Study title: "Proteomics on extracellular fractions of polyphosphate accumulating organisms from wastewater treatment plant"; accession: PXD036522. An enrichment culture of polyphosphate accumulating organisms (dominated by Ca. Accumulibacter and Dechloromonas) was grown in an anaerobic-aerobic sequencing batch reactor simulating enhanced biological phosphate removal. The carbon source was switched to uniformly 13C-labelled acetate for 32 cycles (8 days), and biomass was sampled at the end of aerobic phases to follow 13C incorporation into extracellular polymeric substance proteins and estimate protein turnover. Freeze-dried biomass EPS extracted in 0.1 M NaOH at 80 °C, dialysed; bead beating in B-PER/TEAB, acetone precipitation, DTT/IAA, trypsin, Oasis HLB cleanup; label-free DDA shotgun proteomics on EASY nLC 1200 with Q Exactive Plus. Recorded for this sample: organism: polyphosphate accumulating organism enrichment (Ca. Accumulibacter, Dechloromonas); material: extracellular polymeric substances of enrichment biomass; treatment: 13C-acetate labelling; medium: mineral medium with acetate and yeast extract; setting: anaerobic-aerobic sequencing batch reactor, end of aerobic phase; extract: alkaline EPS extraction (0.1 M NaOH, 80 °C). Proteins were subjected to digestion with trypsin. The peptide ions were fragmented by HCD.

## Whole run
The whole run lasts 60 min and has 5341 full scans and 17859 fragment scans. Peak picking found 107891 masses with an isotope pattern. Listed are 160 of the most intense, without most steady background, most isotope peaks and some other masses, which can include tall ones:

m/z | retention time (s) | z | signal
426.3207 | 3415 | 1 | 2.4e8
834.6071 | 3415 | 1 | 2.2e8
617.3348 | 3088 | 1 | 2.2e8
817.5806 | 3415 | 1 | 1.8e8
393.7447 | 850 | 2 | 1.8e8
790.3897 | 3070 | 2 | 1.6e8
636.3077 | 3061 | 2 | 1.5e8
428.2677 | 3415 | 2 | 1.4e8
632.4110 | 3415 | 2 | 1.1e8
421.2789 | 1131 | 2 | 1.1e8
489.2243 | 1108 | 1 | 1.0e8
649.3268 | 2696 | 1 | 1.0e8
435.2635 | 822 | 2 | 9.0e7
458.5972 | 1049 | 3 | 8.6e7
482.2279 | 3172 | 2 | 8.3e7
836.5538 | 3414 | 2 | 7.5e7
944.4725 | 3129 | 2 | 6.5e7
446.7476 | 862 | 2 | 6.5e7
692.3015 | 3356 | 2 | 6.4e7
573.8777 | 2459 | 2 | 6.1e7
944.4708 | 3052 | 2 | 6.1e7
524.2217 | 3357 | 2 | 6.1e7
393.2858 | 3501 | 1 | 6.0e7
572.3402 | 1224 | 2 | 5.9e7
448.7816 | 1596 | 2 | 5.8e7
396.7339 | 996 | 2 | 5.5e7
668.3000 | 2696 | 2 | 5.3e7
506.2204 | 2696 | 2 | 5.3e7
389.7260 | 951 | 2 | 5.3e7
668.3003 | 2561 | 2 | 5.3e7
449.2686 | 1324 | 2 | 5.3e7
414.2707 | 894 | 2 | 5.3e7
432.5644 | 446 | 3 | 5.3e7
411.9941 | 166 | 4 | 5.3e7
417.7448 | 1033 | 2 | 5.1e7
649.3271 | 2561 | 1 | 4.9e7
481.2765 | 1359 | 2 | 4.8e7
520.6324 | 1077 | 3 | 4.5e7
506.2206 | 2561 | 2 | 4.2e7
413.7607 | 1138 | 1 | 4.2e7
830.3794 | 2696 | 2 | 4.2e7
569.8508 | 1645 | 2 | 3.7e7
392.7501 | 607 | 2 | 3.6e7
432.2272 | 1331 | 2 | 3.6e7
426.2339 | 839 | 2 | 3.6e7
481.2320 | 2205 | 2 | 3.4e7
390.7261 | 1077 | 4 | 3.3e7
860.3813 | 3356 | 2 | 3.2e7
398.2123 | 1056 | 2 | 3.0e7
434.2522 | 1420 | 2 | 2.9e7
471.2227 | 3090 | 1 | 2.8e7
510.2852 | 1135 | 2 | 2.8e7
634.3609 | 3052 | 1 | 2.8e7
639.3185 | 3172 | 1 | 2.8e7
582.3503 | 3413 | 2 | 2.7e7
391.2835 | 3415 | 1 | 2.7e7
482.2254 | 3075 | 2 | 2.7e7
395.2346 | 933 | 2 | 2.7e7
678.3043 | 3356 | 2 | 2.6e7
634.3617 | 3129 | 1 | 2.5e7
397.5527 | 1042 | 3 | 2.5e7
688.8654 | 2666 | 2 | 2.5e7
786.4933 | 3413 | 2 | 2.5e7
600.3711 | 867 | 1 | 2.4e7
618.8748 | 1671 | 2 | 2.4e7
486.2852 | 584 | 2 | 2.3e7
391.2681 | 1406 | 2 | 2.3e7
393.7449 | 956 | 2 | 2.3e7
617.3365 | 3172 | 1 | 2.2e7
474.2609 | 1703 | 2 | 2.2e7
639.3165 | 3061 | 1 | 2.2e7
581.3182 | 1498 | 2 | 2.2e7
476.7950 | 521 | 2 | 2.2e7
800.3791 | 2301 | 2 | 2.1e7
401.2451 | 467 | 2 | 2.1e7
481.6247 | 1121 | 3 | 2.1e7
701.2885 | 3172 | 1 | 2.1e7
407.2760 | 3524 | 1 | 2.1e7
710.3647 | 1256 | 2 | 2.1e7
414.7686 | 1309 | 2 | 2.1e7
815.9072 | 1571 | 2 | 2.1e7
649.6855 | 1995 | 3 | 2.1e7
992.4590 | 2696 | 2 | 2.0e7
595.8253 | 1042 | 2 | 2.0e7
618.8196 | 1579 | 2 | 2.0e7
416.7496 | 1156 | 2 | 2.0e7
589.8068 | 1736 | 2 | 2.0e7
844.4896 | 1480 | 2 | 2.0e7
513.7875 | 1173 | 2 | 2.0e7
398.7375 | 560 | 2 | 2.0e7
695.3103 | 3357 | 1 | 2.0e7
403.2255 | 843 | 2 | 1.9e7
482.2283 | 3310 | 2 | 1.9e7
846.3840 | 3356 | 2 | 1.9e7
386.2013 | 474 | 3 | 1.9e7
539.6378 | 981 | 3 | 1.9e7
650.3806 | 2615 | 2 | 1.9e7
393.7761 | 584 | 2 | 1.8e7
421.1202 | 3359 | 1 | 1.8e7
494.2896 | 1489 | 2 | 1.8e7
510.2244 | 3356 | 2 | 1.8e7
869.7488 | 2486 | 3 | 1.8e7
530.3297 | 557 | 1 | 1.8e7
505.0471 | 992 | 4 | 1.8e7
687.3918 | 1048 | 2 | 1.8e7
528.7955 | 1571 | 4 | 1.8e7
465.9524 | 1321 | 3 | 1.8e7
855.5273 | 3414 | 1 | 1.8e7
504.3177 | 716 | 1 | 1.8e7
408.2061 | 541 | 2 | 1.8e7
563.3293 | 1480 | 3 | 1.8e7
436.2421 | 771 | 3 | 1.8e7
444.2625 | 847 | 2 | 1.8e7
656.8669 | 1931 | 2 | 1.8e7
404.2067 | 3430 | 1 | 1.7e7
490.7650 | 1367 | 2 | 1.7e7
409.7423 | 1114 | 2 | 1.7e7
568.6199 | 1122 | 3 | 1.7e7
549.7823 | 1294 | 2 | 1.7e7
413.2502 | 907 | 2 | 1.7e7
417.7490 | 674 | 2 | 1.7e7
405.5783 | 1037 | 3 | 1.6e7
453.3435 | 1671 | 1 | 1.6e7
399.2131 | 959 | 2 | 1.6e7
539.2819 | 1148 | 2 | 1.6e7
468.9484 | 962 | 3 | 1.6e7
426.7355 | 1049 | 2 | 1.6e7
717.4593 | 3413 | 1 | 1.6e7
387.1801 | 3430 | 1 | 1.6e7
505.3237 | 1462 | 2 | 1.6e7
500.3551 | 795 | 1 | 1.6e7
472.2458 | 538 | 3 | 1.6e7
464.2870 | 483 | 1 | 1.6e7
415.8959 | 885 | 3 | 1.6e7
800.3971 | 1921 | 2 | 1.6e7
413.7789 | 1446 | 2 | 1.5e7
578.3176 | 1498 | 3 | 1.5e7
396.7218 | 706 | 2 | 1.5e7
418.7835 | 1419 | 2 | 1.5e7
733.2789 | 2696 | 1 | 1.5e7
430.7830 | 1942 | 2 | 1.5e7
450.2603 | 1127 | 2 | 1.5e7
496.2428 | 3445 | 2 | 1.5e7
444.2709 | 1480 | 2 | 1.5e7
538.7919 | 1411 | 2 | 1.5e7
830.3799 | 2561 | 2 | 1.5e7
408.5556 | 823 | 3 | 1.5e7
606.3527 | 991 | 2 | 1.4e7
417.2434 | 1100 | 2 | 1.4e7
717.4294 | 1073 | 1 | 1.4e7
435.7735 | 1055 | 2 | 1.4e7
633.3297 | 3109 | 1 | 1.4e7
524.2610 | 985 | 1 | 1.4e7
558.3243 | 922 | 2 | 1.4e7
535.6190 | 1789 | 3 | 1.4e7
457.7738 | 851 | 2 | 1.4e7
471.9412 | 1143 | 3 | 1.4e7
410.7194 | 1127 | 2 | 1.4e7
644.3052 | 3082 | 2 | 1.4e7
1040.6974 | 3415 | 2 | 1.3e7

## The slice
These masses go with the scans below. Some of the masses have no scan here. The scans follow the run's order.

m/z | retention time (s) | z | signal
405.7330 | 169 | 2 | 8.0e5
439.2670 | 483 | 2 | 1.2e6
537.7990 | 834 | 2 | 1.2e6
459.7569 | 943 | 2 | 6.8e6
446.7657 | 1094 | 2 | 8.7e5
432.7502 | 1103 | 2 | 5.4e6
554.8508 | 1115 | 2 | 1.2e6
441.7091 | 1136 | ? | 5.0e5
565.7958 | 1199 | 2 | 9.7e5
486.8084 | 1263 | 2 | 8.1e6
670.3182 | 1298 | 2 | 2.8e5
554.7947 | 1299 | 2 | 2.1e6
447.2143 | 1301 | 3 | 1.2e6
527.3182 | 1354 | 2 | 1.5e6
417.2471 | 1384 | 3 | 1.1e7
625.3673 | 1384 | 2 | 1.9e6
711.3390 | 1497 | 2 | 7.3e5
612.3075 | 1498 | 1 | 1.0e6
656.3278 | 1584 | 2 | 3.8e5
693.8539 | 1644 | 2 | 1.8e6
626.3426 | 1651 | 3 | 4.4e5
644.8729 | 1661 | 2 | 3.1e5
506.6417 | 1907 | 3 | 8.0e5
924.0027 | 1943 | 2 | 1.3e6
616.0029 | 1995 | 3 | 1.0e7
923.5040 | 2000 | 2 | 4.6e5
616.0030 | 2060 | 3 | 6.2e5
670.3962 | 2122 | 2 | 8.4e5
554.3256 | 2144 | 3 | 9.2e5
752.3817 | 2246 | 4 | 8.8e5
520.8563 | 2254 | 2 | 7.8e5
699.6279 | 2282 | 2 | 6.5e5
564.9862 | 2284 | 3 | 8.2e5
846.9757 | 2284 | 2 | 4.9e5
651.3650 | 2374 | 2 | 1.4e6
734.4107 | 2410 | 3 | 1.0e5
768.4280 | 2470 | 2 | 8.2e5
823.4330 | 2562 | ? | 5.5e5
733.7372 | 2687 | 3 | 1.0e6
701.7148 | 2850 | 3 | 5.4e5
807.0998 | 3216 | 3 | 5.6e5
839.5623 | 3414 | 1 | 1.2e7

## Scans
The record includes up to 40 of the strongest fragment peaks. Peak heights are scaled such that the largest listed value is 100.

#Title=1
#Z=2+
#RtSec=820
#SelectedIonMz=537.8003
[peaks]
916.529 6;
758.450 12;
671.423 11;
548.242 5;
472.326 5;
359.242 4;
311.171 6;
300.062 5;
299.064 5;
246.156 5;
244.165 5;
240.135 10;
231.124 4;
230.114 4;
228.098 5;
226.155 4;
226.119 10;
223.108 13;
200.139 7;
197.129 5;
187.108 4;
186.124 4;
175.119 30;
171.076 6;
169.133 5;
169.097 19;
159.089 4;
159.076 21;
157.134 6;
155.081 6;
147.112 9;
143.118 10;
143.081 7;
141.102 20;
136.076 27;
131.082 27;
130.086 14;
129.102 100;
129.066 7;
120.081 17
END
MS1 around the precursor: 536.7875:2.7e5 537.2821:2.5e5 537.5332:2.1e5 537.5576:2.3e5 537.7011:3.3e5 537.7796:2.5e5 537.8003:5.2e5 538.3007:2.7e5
Sequence: SAGTSAQLLAR (prob. 0.99)
Peaks accounted for:
- y1, 175.119
- y2, 246.156
- y3, 359.242
- y4, 472.326
- y6, 671.423
- y7, 758.450
- y9, 916.529
- b2, 159.076
- a2, 131.082
- int(AGT), 230.114

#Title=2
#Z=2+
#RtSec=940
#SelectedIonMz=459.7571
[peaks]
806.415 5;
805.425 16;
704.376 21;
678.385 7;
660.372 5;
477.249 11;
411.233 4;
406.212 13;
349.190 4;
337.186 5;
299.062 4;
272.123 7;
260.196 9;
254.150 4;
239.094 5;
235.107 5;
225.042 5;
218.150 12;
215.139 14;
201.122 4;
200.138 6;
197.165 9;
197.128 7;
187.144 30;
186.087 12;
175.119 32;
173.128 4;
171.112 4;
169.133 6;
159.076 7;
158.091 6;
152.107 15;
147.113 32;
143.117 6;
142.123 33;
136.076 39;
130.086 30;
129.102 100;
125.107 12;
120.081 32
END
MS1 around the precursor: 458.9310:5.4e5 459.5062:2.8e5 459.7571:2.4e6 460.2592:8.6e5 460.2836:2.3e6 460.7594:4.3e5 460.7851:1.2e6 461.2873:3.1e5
Sequence: LTGGLAGMAK (prob. 0.99)
Peaks accounted for:
- y1, 147.113
- y2, 218.150
- y3, 349.190
- y4, 406.212
- y5, 477.249
- y8, 704.376
- y9, 805.425
- b2, 215.139
- y1-H2O, 129.102
- y1-NH3, 130.086
- y2-H2O, 200.138
- y2-NH3, 201.122
- b2-H2O, 197.128
- b3-H2O, 254.150
- a2, 187.144

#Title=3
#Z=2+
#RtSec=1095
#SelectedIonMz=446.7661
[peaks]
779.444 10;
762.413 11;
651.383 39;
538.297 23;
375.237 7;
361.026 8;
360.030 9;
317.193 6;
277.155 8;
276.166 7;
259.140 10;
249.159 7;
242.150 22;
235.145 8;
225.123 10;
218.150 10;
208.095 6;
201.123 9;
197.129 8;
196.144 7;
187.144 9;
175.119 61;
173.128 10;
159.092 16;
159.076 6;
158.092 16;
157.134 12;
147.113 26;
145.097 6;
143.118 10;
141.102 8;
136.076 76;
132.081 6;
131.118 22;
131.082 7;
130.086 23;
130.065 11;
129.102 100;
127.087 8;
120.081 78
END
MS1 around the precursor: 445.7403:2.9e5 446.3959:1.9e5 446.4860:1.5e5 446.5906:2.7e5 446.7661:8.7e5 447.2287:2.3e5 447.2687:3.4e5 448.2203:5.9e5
Sequence: IQIYVTR (prob. 0.99)
Peaks accounted for:
- y1, 175.119
- y2, 276.166
- y3, 375.237
- y4, 538.297
- y5, 651.383
- y6, 779.444
- b2, 242.150
- y1-NH3, 158.092
- y2-NH3, 259.140
- y5-H2O++, 317.193
- y6-NH3, 762.413
- b2-NH3, 225.123
- int(VT-CO), 173.128
- int(VT), 201.123
- int(IY-CO), 249.159
- int(IY), 277.155
- Y immonium, 136.076

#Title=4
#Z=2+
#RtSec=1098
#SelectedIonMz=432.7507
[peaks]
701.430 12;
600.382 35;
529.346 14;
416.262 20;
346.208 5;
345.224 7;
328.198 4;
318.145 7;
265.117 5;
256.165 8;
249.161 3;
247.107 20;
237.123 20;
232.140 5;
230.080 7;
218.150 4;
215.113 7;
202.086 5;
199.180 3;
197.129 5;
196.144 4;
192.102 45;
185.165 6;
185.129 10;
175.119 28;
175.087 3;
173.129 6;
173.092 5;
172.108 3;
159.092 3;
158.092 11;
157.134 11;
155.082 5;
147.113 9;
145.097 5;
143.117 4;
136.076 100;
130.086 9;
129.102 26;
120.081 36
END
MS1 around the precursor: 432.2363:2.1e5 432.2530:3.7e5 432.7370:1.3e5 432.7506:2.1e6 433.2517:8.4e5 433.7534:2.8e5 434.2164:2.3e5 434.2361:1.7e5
Sequence: YTAALLGR (prob. 0.98)
Peaks accounted for:
- y1, 175.119
- y2, 232.140
- y3, 345.224
- y5, 529.346
- y6, 600.382
- y7, 701.430
- b2, 265.117
- y1-NH3, 158.092
- y2-NH3, 215.113
- y3-NH3, 328.198
- b2-H2O, 247.107
- b3-H2O, 318.145
- a2, 237.123
- int(TA-CO), 145.097
- int(TA-H2O), 155.082
- int(AL-CO), 157.134
- int(TA), 173.092
- int(AL), 185.129
- int(AAL), 256.165
- Y immonium, 136.076

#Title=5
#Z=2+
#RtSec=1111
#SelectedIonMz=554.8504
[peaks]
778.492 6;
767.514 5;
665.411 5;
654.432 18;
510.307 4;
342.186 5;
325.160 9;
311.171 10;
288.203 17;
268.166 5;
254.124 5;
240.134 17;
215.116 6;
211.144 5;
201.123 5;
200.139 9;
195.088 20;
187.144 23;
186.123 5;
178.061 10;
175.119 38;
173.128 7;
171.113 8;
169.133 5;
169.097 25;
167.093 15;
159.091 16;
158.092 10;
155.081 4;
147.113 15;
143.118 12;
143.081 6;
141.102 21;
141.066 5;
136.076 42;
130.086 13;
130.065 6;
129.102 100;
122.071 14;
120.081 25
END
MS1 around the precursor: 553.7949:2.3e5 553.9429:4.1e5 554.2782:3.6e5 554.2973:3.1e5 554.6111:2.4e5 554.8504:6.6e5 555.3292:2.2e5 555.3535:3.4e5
Sequence: AGGRIPLIVGR (prob. 0.99)
Peaks accounted for:
- y1, 175.119
- y6, 654.432
- y7, 767.514
- b4, 342.186
- b7, 665.411
- b8, 778.492
- y2-NH3, 215.116
- b4-NH3, 325.160
- a3, 158.092

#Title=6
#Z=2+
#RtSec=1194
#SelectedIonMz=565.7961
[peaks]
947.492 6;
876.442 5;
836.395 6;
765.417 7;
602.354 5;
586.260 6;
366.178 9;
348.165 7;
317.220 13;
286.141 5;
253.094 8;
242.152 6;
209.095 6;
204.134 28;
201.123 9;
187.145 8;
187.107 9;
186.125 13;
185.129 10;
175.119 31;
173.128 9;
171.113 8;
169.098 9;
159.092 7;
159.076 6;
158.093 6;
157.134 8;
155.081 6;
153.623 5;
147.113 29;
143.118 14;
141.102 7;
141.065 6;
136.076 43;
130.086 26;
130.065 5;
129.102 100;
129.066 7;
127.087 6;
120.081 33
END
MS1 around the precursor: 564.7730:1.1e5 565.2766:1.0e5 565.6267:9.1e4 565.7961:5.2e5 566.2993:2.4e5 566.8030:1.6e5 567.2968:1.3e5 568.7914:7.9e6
Sequence: LDHYGIDLGK (prob. 0.99)
Peaks accounted for:
- y1, 147.113
- y2, 204.134
- y3, 317.220
- y6, 602.354
- y7, 765.417
- b3, 366.178
- b5, 586.260
- y1-H2O, 129.102
- y1-NH3, 130.086
- y2-H2O, 186.125
- y2-NH3, 187.107
- b3-H2O, 348.165
- a2, 201.123
- int(GID), 286.141
- Y immonium, 136.076

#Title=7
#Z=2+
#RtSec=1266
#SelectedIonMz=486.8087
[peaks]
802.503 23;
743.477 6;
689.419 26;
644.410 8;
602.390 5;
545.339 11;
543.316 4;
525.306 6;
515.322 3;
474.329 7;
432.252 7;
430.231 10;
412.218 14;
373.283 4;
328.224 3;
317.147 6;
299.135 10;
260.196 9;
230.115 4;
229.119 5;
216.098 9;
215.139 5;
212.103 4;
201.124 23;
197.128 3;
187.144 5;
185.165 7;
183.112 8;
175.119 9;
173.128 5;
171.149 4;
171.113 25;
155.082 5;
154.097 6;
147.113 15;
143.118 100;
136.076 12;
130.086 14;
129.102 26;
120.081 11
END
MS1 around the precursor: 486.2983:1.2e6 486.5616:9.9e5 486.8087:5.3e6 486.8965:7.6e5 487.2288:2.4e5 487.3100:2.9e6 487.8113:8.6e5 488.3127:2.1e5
Sequence: AVISQTLLK (prob. 0.99)
Peaks accounted for:
- y1, 147.113
- y2, 260.196
- y3, 373.283
- y4, 474.329
- y5, 602.390
- y6, 689.419
- y7, 802.503
- b2, 171.113
- y1-H2O, 129.102
- y1-NH3, 130.086
- a2, 143.118
- int(IS-CO), 173.128
- int(IS-H2O), 183.112
- int(TL-CO), 187.144
- int(TL-H2O), 197.128
- int(IS), 201.124
- int(QT-H2O), 212.103
- int(TL), 215.139
- int(SQ), 216.098
- int(QT), 230.115
- int(SQT-H2O), 299.135
- int(SQT), 317.147
- int(TLL), 328.224
- int(ISQT), 430.231

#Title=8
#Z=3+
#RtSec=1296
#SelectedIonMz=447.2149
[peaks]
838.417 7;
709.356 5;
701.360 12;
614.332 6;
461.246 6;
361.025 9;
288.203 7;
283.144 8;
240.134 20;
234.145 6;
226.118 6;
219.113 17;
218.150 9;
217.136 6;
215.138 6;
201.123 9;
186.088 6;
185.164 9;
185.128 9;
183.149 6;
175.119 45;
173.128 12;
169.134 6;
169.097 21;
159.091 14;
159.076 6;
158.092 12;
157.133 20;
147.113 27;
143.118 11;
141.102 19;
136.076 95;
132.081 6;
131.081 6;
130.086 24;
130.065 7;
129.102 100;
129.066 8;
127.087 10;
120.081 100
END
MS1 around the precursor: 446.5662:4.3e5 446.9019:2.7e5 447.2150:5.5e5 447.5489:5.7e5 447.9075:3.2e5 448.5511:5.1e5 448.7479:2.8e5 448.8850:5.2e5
Sequence: MPAAMHSYYLR (prob. 0.99)
Peaks accounted for:
- y1, 175.119
- y2, 288.203
- y4, 614.332
- y5, 701.360
- y6, 838.417
- y1-NH3, 158.092
- int(PAA), 240.134
- Y immonium, 136.076

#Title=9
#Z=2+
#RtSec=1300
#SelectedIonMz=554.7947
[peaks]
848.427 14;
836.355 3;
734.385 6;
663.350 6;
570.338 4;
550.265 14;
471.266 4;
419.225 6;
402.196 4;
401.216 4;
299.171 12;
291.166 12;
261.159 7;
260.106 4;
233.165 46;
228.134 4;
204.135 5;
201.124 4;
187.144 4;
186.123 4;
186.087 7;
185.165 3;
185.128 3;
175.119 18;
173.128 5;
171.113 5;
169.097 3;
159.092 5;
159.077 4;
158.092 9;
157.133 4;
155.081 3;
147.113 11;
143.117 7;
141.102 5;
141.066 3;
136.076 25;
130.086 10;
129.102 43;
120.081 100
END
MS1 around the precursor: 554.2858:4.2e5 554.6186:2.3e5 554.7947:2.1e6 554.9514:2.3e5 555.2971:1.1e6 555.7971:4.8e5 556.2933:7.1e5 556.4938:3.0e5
Sequence: FINAIMQSGK (prob. 0.99)
Peaks accounted for:
- y1, 147.113
- y2, 204.135
- y3, 291.166
- y4, 419.225
- y5, 550.265
- y6, 663.350
- y7, 734.385
- y8, 848.427
- b2, 261.159
- y1-H2O, 129.102
- y1-NH3, 130.086
- y2-H2O, 186.123
- y4-H2O, 401.216
- y4-NH3, 402.196
- a2, 233.165
- int(AI-CO), 157.133
- int(NA-CO), 158.092
- int(AI), 185.128
- int(NA), 186.087
- int(IN), 228.134
- int(MQ), 260.106
- int(INA), 299.171
- F immonium, 120.081

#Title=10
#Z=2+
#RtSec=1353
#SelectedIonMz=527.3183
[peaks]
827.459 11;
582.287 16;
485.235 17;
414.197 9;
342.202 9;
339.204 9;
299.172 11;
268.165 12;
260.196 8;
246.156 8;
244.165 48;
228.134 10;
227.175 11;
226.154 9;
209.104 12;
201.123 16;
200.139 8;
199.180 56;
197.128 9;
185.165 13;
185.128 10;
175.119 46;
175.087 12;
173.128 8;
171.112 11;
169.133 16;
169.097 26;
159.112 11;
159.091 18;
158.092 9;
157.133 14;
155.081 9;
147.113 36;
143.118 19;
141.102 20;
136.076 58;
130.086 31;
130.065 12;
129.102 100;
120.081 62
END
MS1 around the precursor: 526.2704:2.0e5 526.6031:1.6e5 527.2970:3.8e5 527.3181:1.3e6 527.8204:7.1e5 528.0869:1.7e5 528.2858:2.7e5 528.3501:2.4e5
Sequence: LLDAAGVAVPK (prob. 0.90)
Peaks accounted for:
- y1, 147.113
- y2, 244.165
- y9, 827.459
- b2, 227.175
- b3, 342.202
- y1-H2O, 129.102
- y1-NH3, 130.086
- y2-H2O, 226.154
- a2, 199.180
- int(AGV), 228.134
- int(AVP), 268.165
- int(AAGV), 299.172

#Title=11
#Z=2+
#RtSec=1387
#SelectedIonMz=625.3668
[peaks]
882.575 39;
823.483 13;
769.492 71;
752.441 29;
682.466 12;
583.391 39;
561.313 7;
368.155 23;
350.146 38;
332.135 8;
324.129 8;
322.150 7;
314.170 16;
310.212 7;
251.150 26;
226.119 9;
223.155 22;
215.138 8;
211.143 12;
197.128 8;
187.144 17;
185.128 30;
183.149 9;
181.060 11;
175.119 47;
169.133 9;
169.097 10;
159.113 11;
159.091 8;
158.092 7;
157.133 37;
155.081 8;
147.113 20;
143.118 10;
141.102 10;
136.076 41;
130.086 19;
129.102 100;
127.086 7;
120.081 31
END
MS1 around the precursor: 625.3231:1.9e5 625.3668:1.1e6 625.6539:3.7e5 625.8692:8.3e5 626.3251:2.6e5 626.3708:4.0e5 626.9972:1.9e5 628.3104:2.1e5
Sequence: ETHLSVPLVVR (prob. 0.90)
Peaks accounted for:
- y1, 175.119
- y5, 583.391
- y6, 682.466
- y7, 769.492
- y8, 882.575
- b3, 368.155
- y1-NH3, 158.092
- b3-H2O, 350.146
- int(VPL), 310.212

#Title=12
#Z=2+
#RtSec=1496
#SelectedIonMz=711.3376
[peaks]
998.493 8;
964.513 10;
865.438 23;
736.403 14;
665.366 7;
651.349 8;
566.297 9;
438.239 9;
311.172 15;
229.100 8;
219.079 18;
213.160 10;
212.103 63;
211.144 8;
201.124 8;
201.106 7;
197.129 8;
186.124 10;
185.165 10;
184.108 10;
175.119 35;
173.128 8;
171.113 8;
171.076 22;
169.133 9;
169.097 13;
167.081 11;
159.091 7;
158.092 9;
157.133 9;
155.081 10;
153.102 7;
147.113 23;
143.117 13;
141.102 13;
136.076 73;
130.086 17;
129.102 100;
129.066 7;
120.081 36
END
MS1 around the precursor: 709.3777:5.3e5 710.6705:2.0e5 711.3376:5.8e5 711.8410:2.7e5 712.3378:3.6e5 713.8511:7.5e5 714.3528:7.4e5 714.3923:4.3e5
Sequence: DMPNVEAVQAGYK (prob. 0.99)
Peaks accounted for:
- y1, 147.113
- y4, 438.239
- y5, 566.297
- y6, 665.366
- y7, 736.403
- y8, 865.438
- y9, 964.513
- y1-H2O, 129.102
- y1-NH3, 130.086
- a2, 219.079
- int(PNV), 311.172
- Y immonium, 136.076

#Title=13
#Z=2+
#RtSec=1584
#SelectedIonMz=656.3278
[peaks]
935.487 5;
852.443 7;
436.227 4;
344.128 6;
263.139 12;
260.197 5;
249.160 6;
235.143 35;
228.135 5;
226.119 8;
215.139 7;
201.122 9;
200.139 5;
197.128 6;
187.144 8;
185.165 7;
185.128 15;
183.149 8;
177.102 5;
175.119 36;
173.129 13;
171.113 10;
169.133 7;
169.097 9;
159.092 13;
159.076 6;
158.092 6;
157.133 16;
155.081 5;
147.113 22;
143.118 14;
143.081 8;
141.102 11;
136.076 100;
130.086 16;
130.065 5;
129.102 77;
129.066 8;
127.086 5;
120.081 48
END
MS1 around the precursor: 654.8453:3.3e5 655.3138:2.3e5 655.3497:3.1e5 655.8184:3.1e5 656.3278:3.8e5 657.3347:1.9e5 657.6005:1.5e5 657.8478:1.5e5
Sequence: ALQM[Oxidation]GFTGAMLR (prob. 0.35); or anything else (prob. 0.65)
Peaks accounted for:
- y1, 175.119
- y8, 852.443
- b2, 185.128
- y1-NH3, 158.092
- a2, 157.133
- F immonium, 120.081

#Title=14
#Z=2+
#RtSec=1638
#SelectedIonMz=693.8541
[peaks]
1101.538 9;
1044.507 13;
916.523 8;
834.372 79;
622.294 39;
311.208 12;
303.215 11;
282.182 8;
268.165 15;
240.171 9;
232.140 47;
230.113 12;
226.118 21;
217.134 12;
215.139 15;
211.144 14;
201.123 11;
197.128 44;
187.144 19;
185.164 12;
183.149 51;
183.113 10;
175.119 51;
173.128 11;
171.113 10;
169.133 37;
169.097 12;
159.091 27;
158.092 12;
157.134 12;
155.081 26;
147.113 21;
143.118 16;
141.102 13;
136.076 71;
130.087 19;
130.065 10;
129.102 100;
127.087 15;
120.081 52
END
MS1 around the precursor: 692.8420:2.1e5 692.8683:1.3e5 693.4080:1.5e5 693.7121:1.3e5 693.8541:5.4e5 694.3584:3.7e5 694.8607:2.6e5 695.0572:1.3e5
Sequence: LTAGPIPDGAFDGR (prob. 0.99)
Peaks accounted for:
- y1, 175.119
- y2, 232.140
- y6, 622.294
- y8, 834.372
- y10, 1044.507
- y11, 1101.538
- b2, 215.139
- y1-NH3, 158.092
- b2-H2O, 197.128
- b3-H2O, 268.165
- a2, 187.144
- int(GP-CO), 127.087
- int(GP), 155.081
- int(PI-CO), 183.149
- int(PI), 211.144
- int(AGP), 226.118
- int(TAG), 230.113
- F immonium, 120.081

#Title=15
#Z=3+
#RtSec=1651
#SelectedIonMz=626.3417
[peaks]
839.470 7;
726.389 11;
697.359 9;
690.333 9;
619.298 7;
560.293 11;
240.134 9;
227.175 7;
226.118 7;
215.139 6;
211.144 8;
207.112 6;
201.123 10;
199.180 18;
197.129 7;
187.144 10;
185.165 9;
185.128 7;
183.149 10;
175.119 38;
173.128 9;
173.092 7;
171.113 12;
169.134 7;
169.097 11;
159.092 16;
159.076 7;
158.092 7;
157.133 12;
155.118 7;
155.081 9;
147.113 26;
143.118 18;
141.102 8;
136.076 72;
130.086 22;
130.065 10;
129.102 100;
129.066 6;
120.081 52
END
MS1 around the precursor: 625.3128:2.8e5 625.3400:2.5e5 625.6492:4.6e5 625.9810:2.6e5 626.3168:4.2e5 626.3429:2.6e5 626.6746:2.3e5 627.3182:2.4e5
Sequence: RIVDGGQLLEVHAGWAR (prob. 0.90)
Peaks accounted for:
- y1, 175.119
- y5, 560.293
- y6, 697.359
- b7, 726.389
- b8, 839.470
- y1-NH3, 158.092
- W immonium, 159.092

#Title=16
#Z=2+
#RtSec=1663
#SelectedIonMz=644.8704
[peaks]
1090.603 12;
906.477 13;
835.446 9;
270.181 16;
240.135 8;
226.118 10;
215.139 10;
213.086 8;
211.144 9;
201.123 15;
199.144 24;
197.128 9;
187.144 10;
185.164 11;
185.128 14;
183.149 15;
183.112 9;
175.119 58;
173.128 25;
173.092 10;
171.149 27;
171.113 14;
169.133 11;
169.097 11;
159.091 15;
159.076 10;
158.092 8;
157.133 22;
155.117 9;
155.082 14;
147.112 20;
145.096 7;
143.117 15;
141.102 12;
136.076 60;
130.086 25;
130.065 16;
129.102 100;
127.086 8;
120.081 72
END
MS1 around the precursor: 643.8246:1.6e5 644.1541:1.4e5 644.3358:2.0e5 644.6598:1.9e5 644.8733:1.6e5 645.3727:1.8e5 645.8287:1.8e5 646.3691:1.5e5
Sequence: VVALANSVVFNR (prob. 0.90)
Peaks accounted for:
- y1, 175.119
- y7, 835.446
- y8, 906.477
- y10, 1090.603
- b2, 199.144
- b3, 270.181
- y1-NH3, 158.092
- a2, 171.149
- F immonium, 120.081

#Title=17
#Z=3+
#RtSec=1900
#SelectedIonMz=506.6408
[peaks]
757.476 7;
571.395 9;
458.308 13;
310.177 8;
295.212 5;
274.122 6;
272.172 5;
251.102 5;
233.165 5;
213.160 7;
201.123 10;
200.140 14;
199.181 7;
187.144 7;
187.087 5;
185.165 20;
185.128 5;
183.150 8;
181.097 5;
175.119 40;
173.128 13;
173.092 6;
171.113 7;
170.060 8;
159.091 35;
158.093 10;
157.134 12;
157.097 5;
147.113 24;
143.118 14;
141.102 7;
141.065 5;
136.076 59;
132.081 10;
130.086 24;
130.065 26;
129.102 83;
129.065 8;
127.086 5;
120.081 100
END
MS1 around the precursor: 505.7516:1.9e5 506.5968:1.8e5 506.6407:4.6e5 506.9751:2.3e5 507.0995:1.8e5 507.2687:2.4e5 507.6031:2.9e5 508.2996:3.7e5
Sequence: LVAKLPTIVAMAYK (prob. 0.60); or anything else (prob. 0.40)
Peaks accounted for:
- y1, 147.113
- y2, 310.177
- b2, 213.160
- y1-H2O, 129.102
- y1-NH3, 130.086
- a2, 185.165
- int(AMA), 274.122
- Y immonium, 136.076

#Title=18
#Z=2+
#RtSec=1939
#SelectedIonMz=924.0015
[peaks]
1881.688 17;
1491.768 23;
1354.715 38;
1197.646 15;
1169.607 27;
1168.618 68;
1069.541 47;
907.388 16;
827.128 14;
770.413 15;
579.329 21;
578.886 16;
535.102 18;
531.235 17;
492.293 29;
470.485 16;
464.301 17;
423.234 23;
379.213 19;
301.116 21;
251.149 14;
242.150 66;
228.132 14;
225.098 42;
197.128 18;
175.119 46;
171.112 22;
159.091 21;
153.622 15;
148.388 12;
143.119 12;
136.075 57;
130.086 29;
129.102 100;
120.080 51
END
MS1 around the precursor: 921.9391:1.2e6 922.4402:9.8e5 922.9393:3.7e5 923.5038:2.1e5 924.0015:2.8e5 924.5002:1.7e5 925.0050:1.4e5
Sequence: IGAIHSVVFGGFSAQSLR selected as M+1 (prob. 0.90)
Peaks accounted for:
- y1, 175.119
- y10, 1069.541
- y11, 1168.618
- y13, 1354.715
- y14, 1491.768
- b2, 171.112
- b3, 242.150
- b5, 492.293
- b6, 579.329
- a2, 143.119
- a5, 464.301
- int(HS), 225.098
- int(IH), 251.149
- int(HSVV), 423.234
- F immonium, 120.080

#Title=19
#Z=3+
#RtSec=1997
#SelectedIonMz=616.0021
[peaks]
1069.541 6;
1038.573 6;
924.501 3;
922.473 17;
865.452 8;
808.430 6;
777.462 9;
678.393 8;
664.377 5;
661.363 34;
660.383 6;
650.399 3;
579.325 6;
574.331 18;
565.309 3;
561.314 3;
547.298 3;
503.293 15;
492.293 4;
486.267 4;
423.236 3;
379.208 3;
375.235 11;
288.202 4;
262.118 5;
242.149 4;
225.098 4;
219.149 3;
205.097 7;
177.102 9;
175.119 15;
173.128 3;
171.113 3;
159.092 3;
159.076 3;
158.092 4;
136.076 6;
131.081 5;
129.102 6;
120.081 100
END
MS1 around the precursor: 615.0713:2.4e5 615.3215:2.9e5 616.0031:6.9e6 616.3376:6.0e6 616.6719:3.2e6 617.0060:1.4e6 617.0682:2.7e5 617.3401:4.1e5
Sequence: IGAIHSVVFGGFSAQSLR (prob. 0.99)
Peaks accounted for:
- y1, 175.119
- y2, 288.202
- y3, 375.235
- y4, 503.293
- y5, 574.331
- y6, 661.363
- y7, 808.430
- y8, 865.452
- y9, 922.473
- y10, 1069.541
- b2, 171.113
- b3, 242.149
- b5, 492.293
- b6, 579.325
- b7, 678.393
- b8, 777.462
- b11, 1038.573
- y1-NH3, 158.092
- y4-NH3, 486.267
- b6-H2O, 561.314
- b7-H2O, 660.383
- a7, 650.399
- int(SA-CO), 131.081
- int(SA), 159.076
- int(FG-CO), 177.102
- int(FG), 205.097
- int(HS), 225.098
- int(FGG), 262.118
- int(GAIH), 379.208
- int(HSVV), 423.236
- F immonium, 120.081

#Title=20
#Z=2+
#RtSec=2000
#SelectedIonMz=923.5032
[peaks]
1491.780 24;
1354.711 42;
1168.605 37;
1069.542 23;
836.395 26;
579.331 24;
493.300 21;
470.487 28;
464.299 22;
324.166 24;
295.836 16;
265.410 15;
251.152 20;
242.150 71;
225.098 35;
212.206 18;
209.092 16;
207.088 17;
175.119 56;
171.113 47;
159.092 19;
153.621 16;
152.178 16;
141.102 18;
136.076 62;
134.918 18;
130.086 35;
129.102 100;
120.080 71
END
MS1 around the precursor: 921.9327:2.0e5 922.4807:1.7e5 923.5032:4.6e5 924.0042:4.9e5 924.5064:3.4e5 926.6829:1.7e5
Same neutral mass as scan 19, in a different charge state and at about the same time. Shared peaks include scan 19's b2, b3, b6, y1 and y10.
Sequence: IGAIHSVVFGGFSAQSLR (prob. 0.90)
Peaks accounted for:
- y1, 175.119
- y10, 1069.542
- y11, 1168.605
- y13, 1354.711
- y14, 1491.780
- b2, 171.113
- b3, 242.150
- b6, 579.331
- int(HS-H2O), 207.088
- int(HS), 225.098
- int(IH), 251.152
- int(HSV), 324.166
- F immonium, 120.080

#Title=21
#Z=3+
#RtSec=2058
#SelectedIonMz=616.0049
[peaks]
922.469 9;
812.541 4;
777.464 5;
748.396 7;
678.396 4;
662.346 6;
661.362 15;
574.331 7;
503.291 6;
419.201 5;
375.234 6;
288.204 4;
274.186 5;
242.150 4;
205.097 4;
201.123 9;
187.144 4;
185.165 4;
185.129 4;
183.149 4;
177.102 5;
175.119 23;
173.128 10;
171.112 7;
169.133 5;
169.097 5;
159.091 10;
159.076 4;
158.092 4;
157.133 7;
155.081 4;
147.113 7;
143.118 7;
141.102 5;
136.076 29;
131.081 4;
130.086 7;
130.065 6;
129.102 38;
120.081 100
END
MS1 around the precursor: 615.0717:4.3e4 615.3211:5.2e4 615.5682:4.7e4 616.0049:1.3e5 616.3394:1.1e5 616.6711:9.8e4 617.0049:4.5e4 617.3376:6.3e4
Same neutral mass as scan 20, at another charge. Recurring here: scan 20's b2, b3 and y1.
Sequence: IGAIHSVVFGGFSAQSLR (prob. 0.99)
Peaks accounted for:
- y1, 175.119
- y2, 288.204
- y3, 375.234
- y4, 503.291
- y5, 574.331
- y6, 661.362
- y9, 922.469
- b2, 171.112
- b3, 242.150
- b7, 678.396
- b8, 777.464
- y1-NH3, 158.092
- a2, 143.118
- int(SA-CO), 131.081
- int(AI-CO), 157.133
- int(SA), 159.076
- int(SL-CO), 173.128
- int(FG-CO), 177.102
- int(AI), 185.129
- int(SL), 201.123
- int(FG), 205.097
- F immonium, 120.081

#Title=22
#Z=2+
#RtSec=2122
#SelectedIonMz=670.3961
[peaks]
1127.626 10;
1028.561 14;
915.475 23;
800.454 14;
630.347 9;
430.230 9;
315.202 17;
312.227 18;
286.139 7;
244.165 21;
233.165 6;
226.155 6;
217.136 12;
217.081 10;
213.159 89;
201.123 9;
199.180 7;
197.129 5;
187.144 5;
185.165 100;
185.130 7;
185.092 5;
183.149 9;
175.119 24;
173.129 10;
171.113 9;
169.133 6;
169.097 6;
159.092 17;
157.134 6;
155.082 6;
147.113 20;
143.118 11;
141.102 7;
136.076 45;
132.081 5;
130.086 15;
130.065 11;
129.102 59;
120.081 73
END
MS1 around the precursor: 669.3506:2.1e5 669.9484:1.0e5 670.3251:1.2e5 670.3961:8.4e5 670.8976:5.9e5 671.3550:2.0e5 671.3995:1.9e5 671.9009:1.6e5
Sequence: LVVIDGLSIDAPK (prob. 0.99)
Peaks accounted for:
- y1, 147.113
- y2, 244.165
- y3, 315.202
- y4, 430.230
- y6, 630.347
- y8, 800.454
- y9, 915.475
- y10, 1028.561
- y11, 1127.626
- b2, 213.159
- b3, 312.227
- y1-H2O, 129.102
- y1-NH3, 130.086
- y2-H2O, 226.155
- a2, 185.165
- int(AP-CO), 141.102
- int(GL-CO), 143.118
- int(AP), 169.097
- int(GL), 171.113
- int(LS-CO), 173.129
- int(LS), 201.123
- int(IDG), 286.139

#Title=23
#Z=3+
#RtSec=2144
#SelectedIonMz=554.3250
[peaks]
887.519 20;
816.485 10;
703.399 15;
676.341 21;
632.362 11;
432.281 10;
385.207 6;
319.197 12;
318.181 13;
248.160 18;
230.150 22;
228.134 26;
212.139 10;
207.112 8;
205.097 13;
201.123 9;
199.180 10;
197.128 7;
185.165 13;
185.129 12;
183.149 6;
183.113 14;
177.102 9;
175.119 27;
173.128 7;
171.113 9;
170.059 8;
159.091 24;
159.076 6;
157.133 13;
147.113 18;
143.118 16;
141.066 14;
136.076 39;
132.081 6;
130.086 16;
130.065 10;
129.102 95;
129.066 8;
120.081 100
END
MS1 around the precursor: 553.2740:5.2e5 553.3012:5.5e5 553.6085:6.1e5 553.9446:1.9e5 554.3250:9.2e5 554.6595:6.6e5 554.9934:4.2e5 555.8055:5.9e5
Sequence: AGVIGFTKALAAELATK (prob. 0.99)
Peaks accounted for:
- y1, 147.113
- y2, 248.160
- y3, 319.197
- y4, 432.281
- y6, 632.362
- y7, 703.399
- y8, 816.485
- y9, 887.519
- b2, 129.066
- b3, 228.134
- y1-H2O, 129.102
- y1-NH3, 130.086
- y2-H2O, 230.150
- int(IG-CO), 143.118
- int(AL-CO), 157.133
- int(IG), 171.113
- int(GF-CO), 177.102
- int(AL), 185.129
- int(GF), 205.097
- int(IGF), 318.181
- int(LAAE), 385.207
- F immonium, 120.081

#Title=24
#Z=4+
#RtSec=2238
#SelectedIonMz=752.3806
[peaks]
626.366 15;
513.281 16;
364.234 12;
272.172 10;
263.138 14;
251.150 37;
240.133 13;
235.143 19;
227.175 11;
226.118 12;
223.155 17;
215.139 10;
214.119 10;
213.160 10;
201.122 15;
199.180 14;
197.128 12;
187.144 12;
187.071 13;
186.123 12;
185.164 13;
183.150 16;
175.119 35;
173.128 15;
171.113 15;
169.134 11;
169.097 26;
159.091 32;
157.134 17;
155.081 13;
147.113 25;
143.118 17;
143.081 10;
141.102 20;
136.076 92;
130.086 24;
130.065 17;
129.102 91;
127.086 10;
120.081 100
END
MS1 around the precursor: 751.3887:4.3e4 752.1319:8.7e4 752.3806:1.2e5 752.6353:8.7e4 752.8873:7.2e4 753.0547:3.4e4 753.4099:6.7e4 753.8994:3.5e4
Sequence: YVLHLPAAGEMVLMDRSWYNRAGVEK selected as M+1 (prob. 0.35); or YVLHLPAAGEMVLMDRSWYN[Deamidated]RAGVEK (prob. 0.25); or anything else (prob. 0.40)
Peaks accounted for (best match):
- y1, 147.113
- b2, 263.138
- b4, 513.281
- b5, 626.366
- y1-H2O, 129.102
- y1-NH3, 130.086
- a2, 235.143
- int(PAA), 240.133
- int(LHL), 364.234
- Y immonium, 136.076
- W immonium, 159.091

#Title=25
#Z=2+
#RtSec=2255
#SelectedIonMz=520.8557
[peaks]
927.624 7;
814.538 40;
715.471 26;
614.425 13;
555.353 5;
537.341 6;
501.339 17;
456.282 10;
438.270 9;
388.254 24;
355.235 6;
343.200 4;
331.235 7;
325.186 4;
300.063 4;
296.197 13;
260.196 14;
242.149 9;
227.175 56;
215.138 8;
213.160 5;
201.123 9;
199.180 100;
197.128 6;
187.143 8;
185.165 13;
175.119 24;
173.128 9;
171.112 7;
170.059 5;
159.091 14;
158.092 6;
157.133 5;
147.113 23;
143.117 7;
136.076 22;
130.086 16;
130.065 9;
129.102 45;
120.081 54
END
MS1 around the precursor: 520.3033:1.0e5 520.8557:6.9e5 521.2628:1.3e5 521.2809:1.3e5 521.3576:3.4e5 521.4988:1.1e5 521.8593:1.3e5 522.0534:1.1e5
Sequence: ILVTLLGALK (prob. 0.50); or IIVTLLGALK (prob. 0.50)
Peaks accounted for (best match):
- y1, 147.113
- y2, 260.196
- y3, 331.235
- y4, 388.254
- y5, 501.339
- y6, 614.425
- y7, 715.471
- y8, 814.538
- y9, 927.624
- b2, 227.175
- y1-H2O, 129.102
- y1-NH3, 130.086
- a2, 199.180
- int(LG-CO), 143.117
- int(LG), 171.112
- int(VT-CO), 173.128
- int(LV-CO), 185.165
- int(TL-CO), 187.143
- int(TL-H2O), 197.128
- int(VT), 201.123
- int(LV), 213.160
- int(TL), 215.138
- int(LGA), 242.149
- int(LLGA), 355.235

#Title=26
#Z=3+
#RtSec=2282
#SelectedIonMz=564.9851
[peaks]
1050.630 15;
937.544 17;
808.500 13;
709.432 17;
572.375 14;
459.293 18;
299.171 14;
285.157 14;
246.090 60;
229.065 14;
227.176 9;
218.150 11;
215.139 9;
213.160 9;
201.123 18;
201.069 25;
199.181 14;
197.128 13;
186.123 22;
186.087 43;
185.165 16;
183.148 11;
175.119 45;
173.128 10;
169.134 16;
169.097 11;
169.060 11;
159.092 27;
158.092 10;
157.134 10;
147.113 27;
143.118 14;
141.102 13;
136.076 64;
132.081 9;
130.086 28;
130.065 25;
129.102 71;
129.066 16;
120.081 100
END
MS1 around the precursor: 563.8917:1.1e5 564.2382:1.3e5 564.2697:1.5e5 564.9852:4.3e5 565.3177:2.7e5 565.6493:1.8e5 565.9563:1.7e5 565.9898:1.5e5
Sequence: MNVGQILEVHLGLAAK (prob. 0.99)
Peaks accounted for:
- y1, 147.113
- y2, 218.150
- y5, 459.293
- y6, 572.375
- y7, 709.432
- y8, 808.500
- y9, 937.544
- y10, 1050.630
- b2, 246.090
- y1-H2O, 129.102
- y1-NH3, 130.086
- y2-NH3, 201.123
- b2-NH3, 229.065
- int(VGQ), 285.157
- int(GQI), 299.171

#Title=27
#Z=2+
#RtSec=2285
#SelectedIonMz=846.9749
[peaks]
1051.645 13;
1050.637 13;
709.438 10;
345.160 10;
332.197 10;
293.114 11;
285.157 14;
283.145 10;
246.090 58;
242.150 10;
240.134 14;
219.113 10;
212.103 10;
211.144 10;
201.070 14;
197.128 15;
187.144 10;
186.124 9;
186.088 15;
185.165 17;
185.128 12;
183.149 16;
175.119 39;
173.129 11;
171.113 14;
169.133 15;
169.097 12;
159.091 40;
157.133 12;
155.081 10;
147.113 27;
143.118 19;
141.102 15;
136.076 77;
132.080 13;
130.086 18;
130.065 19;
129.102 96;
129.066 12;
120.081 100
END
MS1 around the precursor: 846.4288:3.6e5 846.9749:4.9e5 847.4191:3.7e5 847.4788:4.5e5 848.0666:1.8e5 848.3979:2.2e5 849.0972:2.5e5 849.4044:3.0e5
The same neutral mass as scan 26, at another charge and at about the same time. Shared peaks include that scan's b2, y1, y7 and y10.
Sequence: MNVGQILEVHLGLAAK (prob. 0.90)
Peaks accounted for:
- y1, 147.113
- y7, 709.438
- y10, 1050.637
- b2, 246.090
- b3, 345.160
- y1-H2O, 129.102
- y1-NH3, 130.086
- y10 M+1, 1051.645

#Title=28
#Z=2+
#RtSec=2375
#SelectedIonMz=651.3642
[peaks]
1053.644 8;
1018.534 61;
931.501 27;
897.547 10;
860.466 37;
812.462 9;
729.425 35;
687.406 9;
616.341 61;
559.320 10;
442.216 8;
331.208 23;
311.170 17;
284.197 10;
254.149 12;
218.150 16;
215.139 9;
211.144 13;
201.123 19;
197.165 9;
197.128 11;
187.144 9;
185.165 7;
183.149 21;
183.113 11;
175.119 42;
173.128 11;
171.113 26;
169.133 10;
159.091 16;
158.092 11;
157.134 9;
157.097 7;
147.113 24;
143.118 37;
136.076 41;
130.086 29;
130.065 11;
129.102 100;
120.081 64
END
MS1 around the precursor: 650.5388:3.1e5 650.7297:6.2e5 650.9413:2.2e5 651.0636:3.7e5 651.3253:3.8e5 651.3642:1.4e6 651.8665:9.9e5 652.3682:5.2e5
Sequence: GLISAMLGVEGVR (prob. 0.99)
Peaks accounted for:
- y1, 175.119
- y3, 331.208
- y5, 559.320
- y6, 616.341
- y7, 729.425
- y8, 860.466
- y9, 931.501
- y10, 1018.534
- b2, 171.113
- b3, 284.197
- y1-NH3, 158.092
- a2, 143.118
- int(GV-CO), 129.102
- int(GV), 157.097
- int(IS-CO), 173.128
- int(IS-H2O), 183.113
- int(IS), 201.123

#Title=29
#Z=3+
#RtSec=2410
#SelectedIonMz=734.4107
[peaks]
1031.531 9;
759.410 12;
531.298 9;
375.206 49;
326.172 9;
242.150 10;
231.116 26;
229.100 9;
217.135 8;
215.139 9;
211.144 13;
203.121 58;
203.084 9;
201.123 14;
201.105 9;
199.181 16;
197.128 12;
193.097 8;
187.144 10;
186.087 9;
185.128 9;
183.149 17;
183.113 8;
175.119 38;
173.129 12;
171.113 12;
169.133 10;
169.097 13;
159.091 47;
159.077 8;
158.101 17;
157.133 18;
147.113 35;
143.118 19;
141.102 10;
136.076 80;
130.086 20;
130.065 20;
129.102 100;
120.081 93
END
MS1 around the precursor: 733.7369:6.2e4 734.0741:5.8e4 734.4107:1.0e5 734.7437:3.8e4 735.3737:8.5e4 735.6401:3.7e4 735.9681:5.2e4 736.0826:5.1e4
Sequence: MVMAIKPEVLQSIIDGVPMK selected as M+2 (prob. 0.70); or anything else (prob. 0.30)
Peaks accounted for:
- y1, 147.113
- y3, 375.206
- y5, 531.298
- y7, 759.410
- b2, 231.116
- y1-H2O, 129.102
- y1-NH3, 130.086
- a2, 203.121
- int(PEV), 326.172

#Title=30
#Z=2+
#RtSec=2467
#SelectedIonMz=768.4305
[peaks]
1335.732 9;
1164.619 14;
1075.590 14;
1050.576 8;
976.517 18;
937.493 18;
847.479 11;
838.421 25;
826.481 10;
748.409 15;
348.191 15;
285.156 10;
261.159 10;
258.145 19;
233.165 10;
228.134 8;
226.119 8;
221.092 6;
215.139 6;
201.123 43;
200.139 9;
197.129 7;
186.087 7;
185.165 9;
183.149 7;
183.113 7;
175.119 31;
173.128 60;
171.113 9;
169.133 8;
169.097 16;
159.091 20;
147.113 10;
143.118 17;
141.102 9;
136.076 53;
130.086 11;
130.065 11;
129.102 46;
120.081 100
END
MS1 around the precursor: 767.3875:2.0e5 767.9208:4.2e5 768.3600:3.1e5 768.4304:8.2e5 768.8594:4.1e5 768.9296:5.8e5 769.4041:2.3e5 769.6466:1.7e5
Sequence: TVFLVEVGQAGIFR (prob. 0.99)
Peaks accounted for:
- y1, 175.119
- y7, 748.409
- y8, 847.479
- y9, 976.517
- y10, 1075.590
- y12, 1335.732
- b2, 201.123
- b3, 348.191
- b2-H2O, 183.113
- a2, 173.128
- int(GI-CO), 143.118
- int(GI), 171.113
- int(GQ), 186.087
- int(FL-CO), 233.165
- int(FL), 261.159
- int(VGQ), 285.156
- F immonium, 120.081

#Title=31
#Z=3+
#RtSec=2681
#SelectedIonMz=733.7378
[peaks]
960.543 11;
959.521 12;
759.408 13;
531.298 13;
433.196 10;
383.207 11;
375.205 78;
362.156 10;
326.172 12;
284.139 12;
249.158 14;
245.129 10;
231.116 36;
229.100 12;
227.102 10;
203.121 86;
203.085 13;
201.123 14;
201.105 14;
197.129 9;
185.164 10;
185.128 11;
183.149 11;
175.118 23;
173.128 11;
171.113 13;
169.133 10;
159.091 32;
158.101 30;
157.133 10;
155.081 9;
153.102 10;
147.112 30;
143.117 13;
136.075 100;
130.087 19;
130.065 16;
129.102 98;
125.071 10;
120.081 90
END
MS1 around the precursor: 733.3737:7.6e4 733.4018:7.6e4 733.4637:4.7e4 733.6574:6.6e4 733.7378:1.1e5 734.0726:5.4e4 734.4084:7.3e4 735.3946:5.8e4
Sequence: MVMAIKPEVLQSIIDGVPMK (prob. 0.90)
Peaks accounted for:
- y1, 147.112
- y3, 375.205
- y5, 531.298
- y7, 759.408
- y9, 959.521
- b2, 231.116
- b3, 362.156
- b4, 433.196
- y1-H2O, 129.102
- y1-NH3, 130.087
- a2, 203.121
- int(PEV), 326.172

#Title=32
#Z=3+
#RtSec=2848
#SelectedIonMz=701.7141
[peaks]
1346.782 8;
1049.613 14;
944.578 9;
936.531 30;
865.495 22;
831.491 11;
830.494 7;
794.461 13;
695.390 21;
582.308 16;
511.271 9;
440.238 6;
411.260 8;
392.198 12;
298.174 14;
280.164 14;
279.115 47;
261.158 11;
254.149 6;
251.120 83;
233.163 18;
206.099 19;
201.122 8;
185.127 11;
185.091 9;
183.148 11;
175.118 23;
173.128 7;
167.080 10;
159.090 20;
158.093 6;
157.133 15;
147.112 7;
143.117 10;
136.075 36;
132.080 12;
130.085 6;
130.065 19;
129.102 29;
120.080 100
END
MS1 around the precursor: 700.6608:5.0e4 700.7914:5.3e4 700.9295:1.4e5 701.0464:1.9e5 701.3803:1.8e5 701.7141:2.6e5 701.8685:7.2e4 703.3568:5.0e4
Sequence: MFLFSDP[Oxidation]SLLAAVIAAHQR (prob. 0.85); or anything else (prob. 0.15)
Peaks accounted for:
- y1, 175.118
- y3, 440.238
- y4, 511.271
- y5, 582.308
- y6, 695.390
- y7, 794.461
- y8, 865.495
- y9, 936.531
- y10, 1049.613
- b2, 279.115
- b3, 392.198
- y1-NH3, 158.093
- a2, 251.120
- int(LA-CO), 157.133
- int(SL-CO), 173.128
- int(LA), 185.127
- int(SL), 201.122
- int(FL-CO), 233.163
- int(FL), 261.158
- F immonium, 120.080

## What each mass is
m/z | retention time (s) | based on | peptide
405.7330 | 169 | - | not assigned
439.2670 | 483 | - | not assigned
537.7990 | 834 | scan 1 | SAGTSAQLLAR
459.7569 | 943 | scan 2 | LTGGLAGMAK
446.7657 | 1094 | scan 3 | IQIYVTR
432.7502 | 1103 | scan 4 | YTAALLGR
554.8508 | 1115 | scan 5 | AGGRIPLIVGR
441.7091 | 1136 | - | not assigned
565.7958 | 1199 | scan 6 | LDHYGIDLGK
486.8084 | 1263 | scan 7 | AVISQTLLK
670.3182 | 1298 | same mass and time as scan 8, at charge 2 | MPAAMHSYYLR
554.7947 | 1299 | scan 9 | FINAIMQSGK
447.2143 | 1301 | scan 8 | MPAAMHSYYLR
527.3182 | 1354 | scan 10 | LLDAAGVAVPK
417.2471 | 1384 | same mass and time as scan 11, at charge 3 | ETHLSVPLVVR
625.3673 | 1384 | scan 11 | ETHLSVPLVVR
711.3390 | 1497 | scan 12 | DMPNVEAVQAGYK
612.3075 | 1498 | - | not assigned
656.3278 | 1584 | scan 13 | ALQM[Oxidation]GFTGAMLR (only a guess)
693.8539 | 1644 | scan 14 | LTAGPIPDGAFDGR
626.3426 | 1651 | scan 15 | RIVDGGQLLEVHAGWAR
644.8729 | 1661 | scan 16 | VVALANSVVFNR
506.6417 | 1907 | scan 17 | LVAKLPTIVAMAYK (uncertain)
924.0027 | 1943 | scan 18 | IGAIHSVVFGGFSAQSLR selected as M+1
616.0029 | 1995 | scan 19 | IGAIHSVVFGGFSAQSLR
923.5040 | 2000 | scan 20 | IGAIHSVVFGGFSAQSLR
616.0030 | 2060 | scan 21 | IGAIHSVVFGGFSAQSLR
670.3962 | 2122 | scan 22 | LVVIDGLSIDAPK
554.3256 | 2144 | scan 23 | AGVIGFTKALAAELATK
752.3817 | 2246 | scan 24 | YVLHLPAAGEMVLMDRSWYNRAGVEK selected as M+1 (only a guess)
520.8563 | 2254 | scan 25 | ILVTLLGALK (I or L uncertain)
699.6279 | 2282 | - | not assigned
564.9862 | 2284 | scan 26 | MNVGQILEVHLGLAAK
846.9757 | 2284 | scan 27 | MNVGQILEVHLGLAAK
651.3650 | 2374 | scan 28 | GLISAMLGVEGVR
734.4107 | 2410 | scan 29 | MVMAIKPEVLQSIIDGVPMK selected as M+2 (uncertain)
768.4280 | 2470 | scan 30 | TVFLVEVGQAGIFR
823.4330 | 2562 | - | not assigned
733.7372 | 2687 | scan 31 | MVMAIKPEVLQSIIDGVPMK
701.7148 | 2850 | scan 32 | MFLFSDP[Oxidation]SLLAAVIAAHQR
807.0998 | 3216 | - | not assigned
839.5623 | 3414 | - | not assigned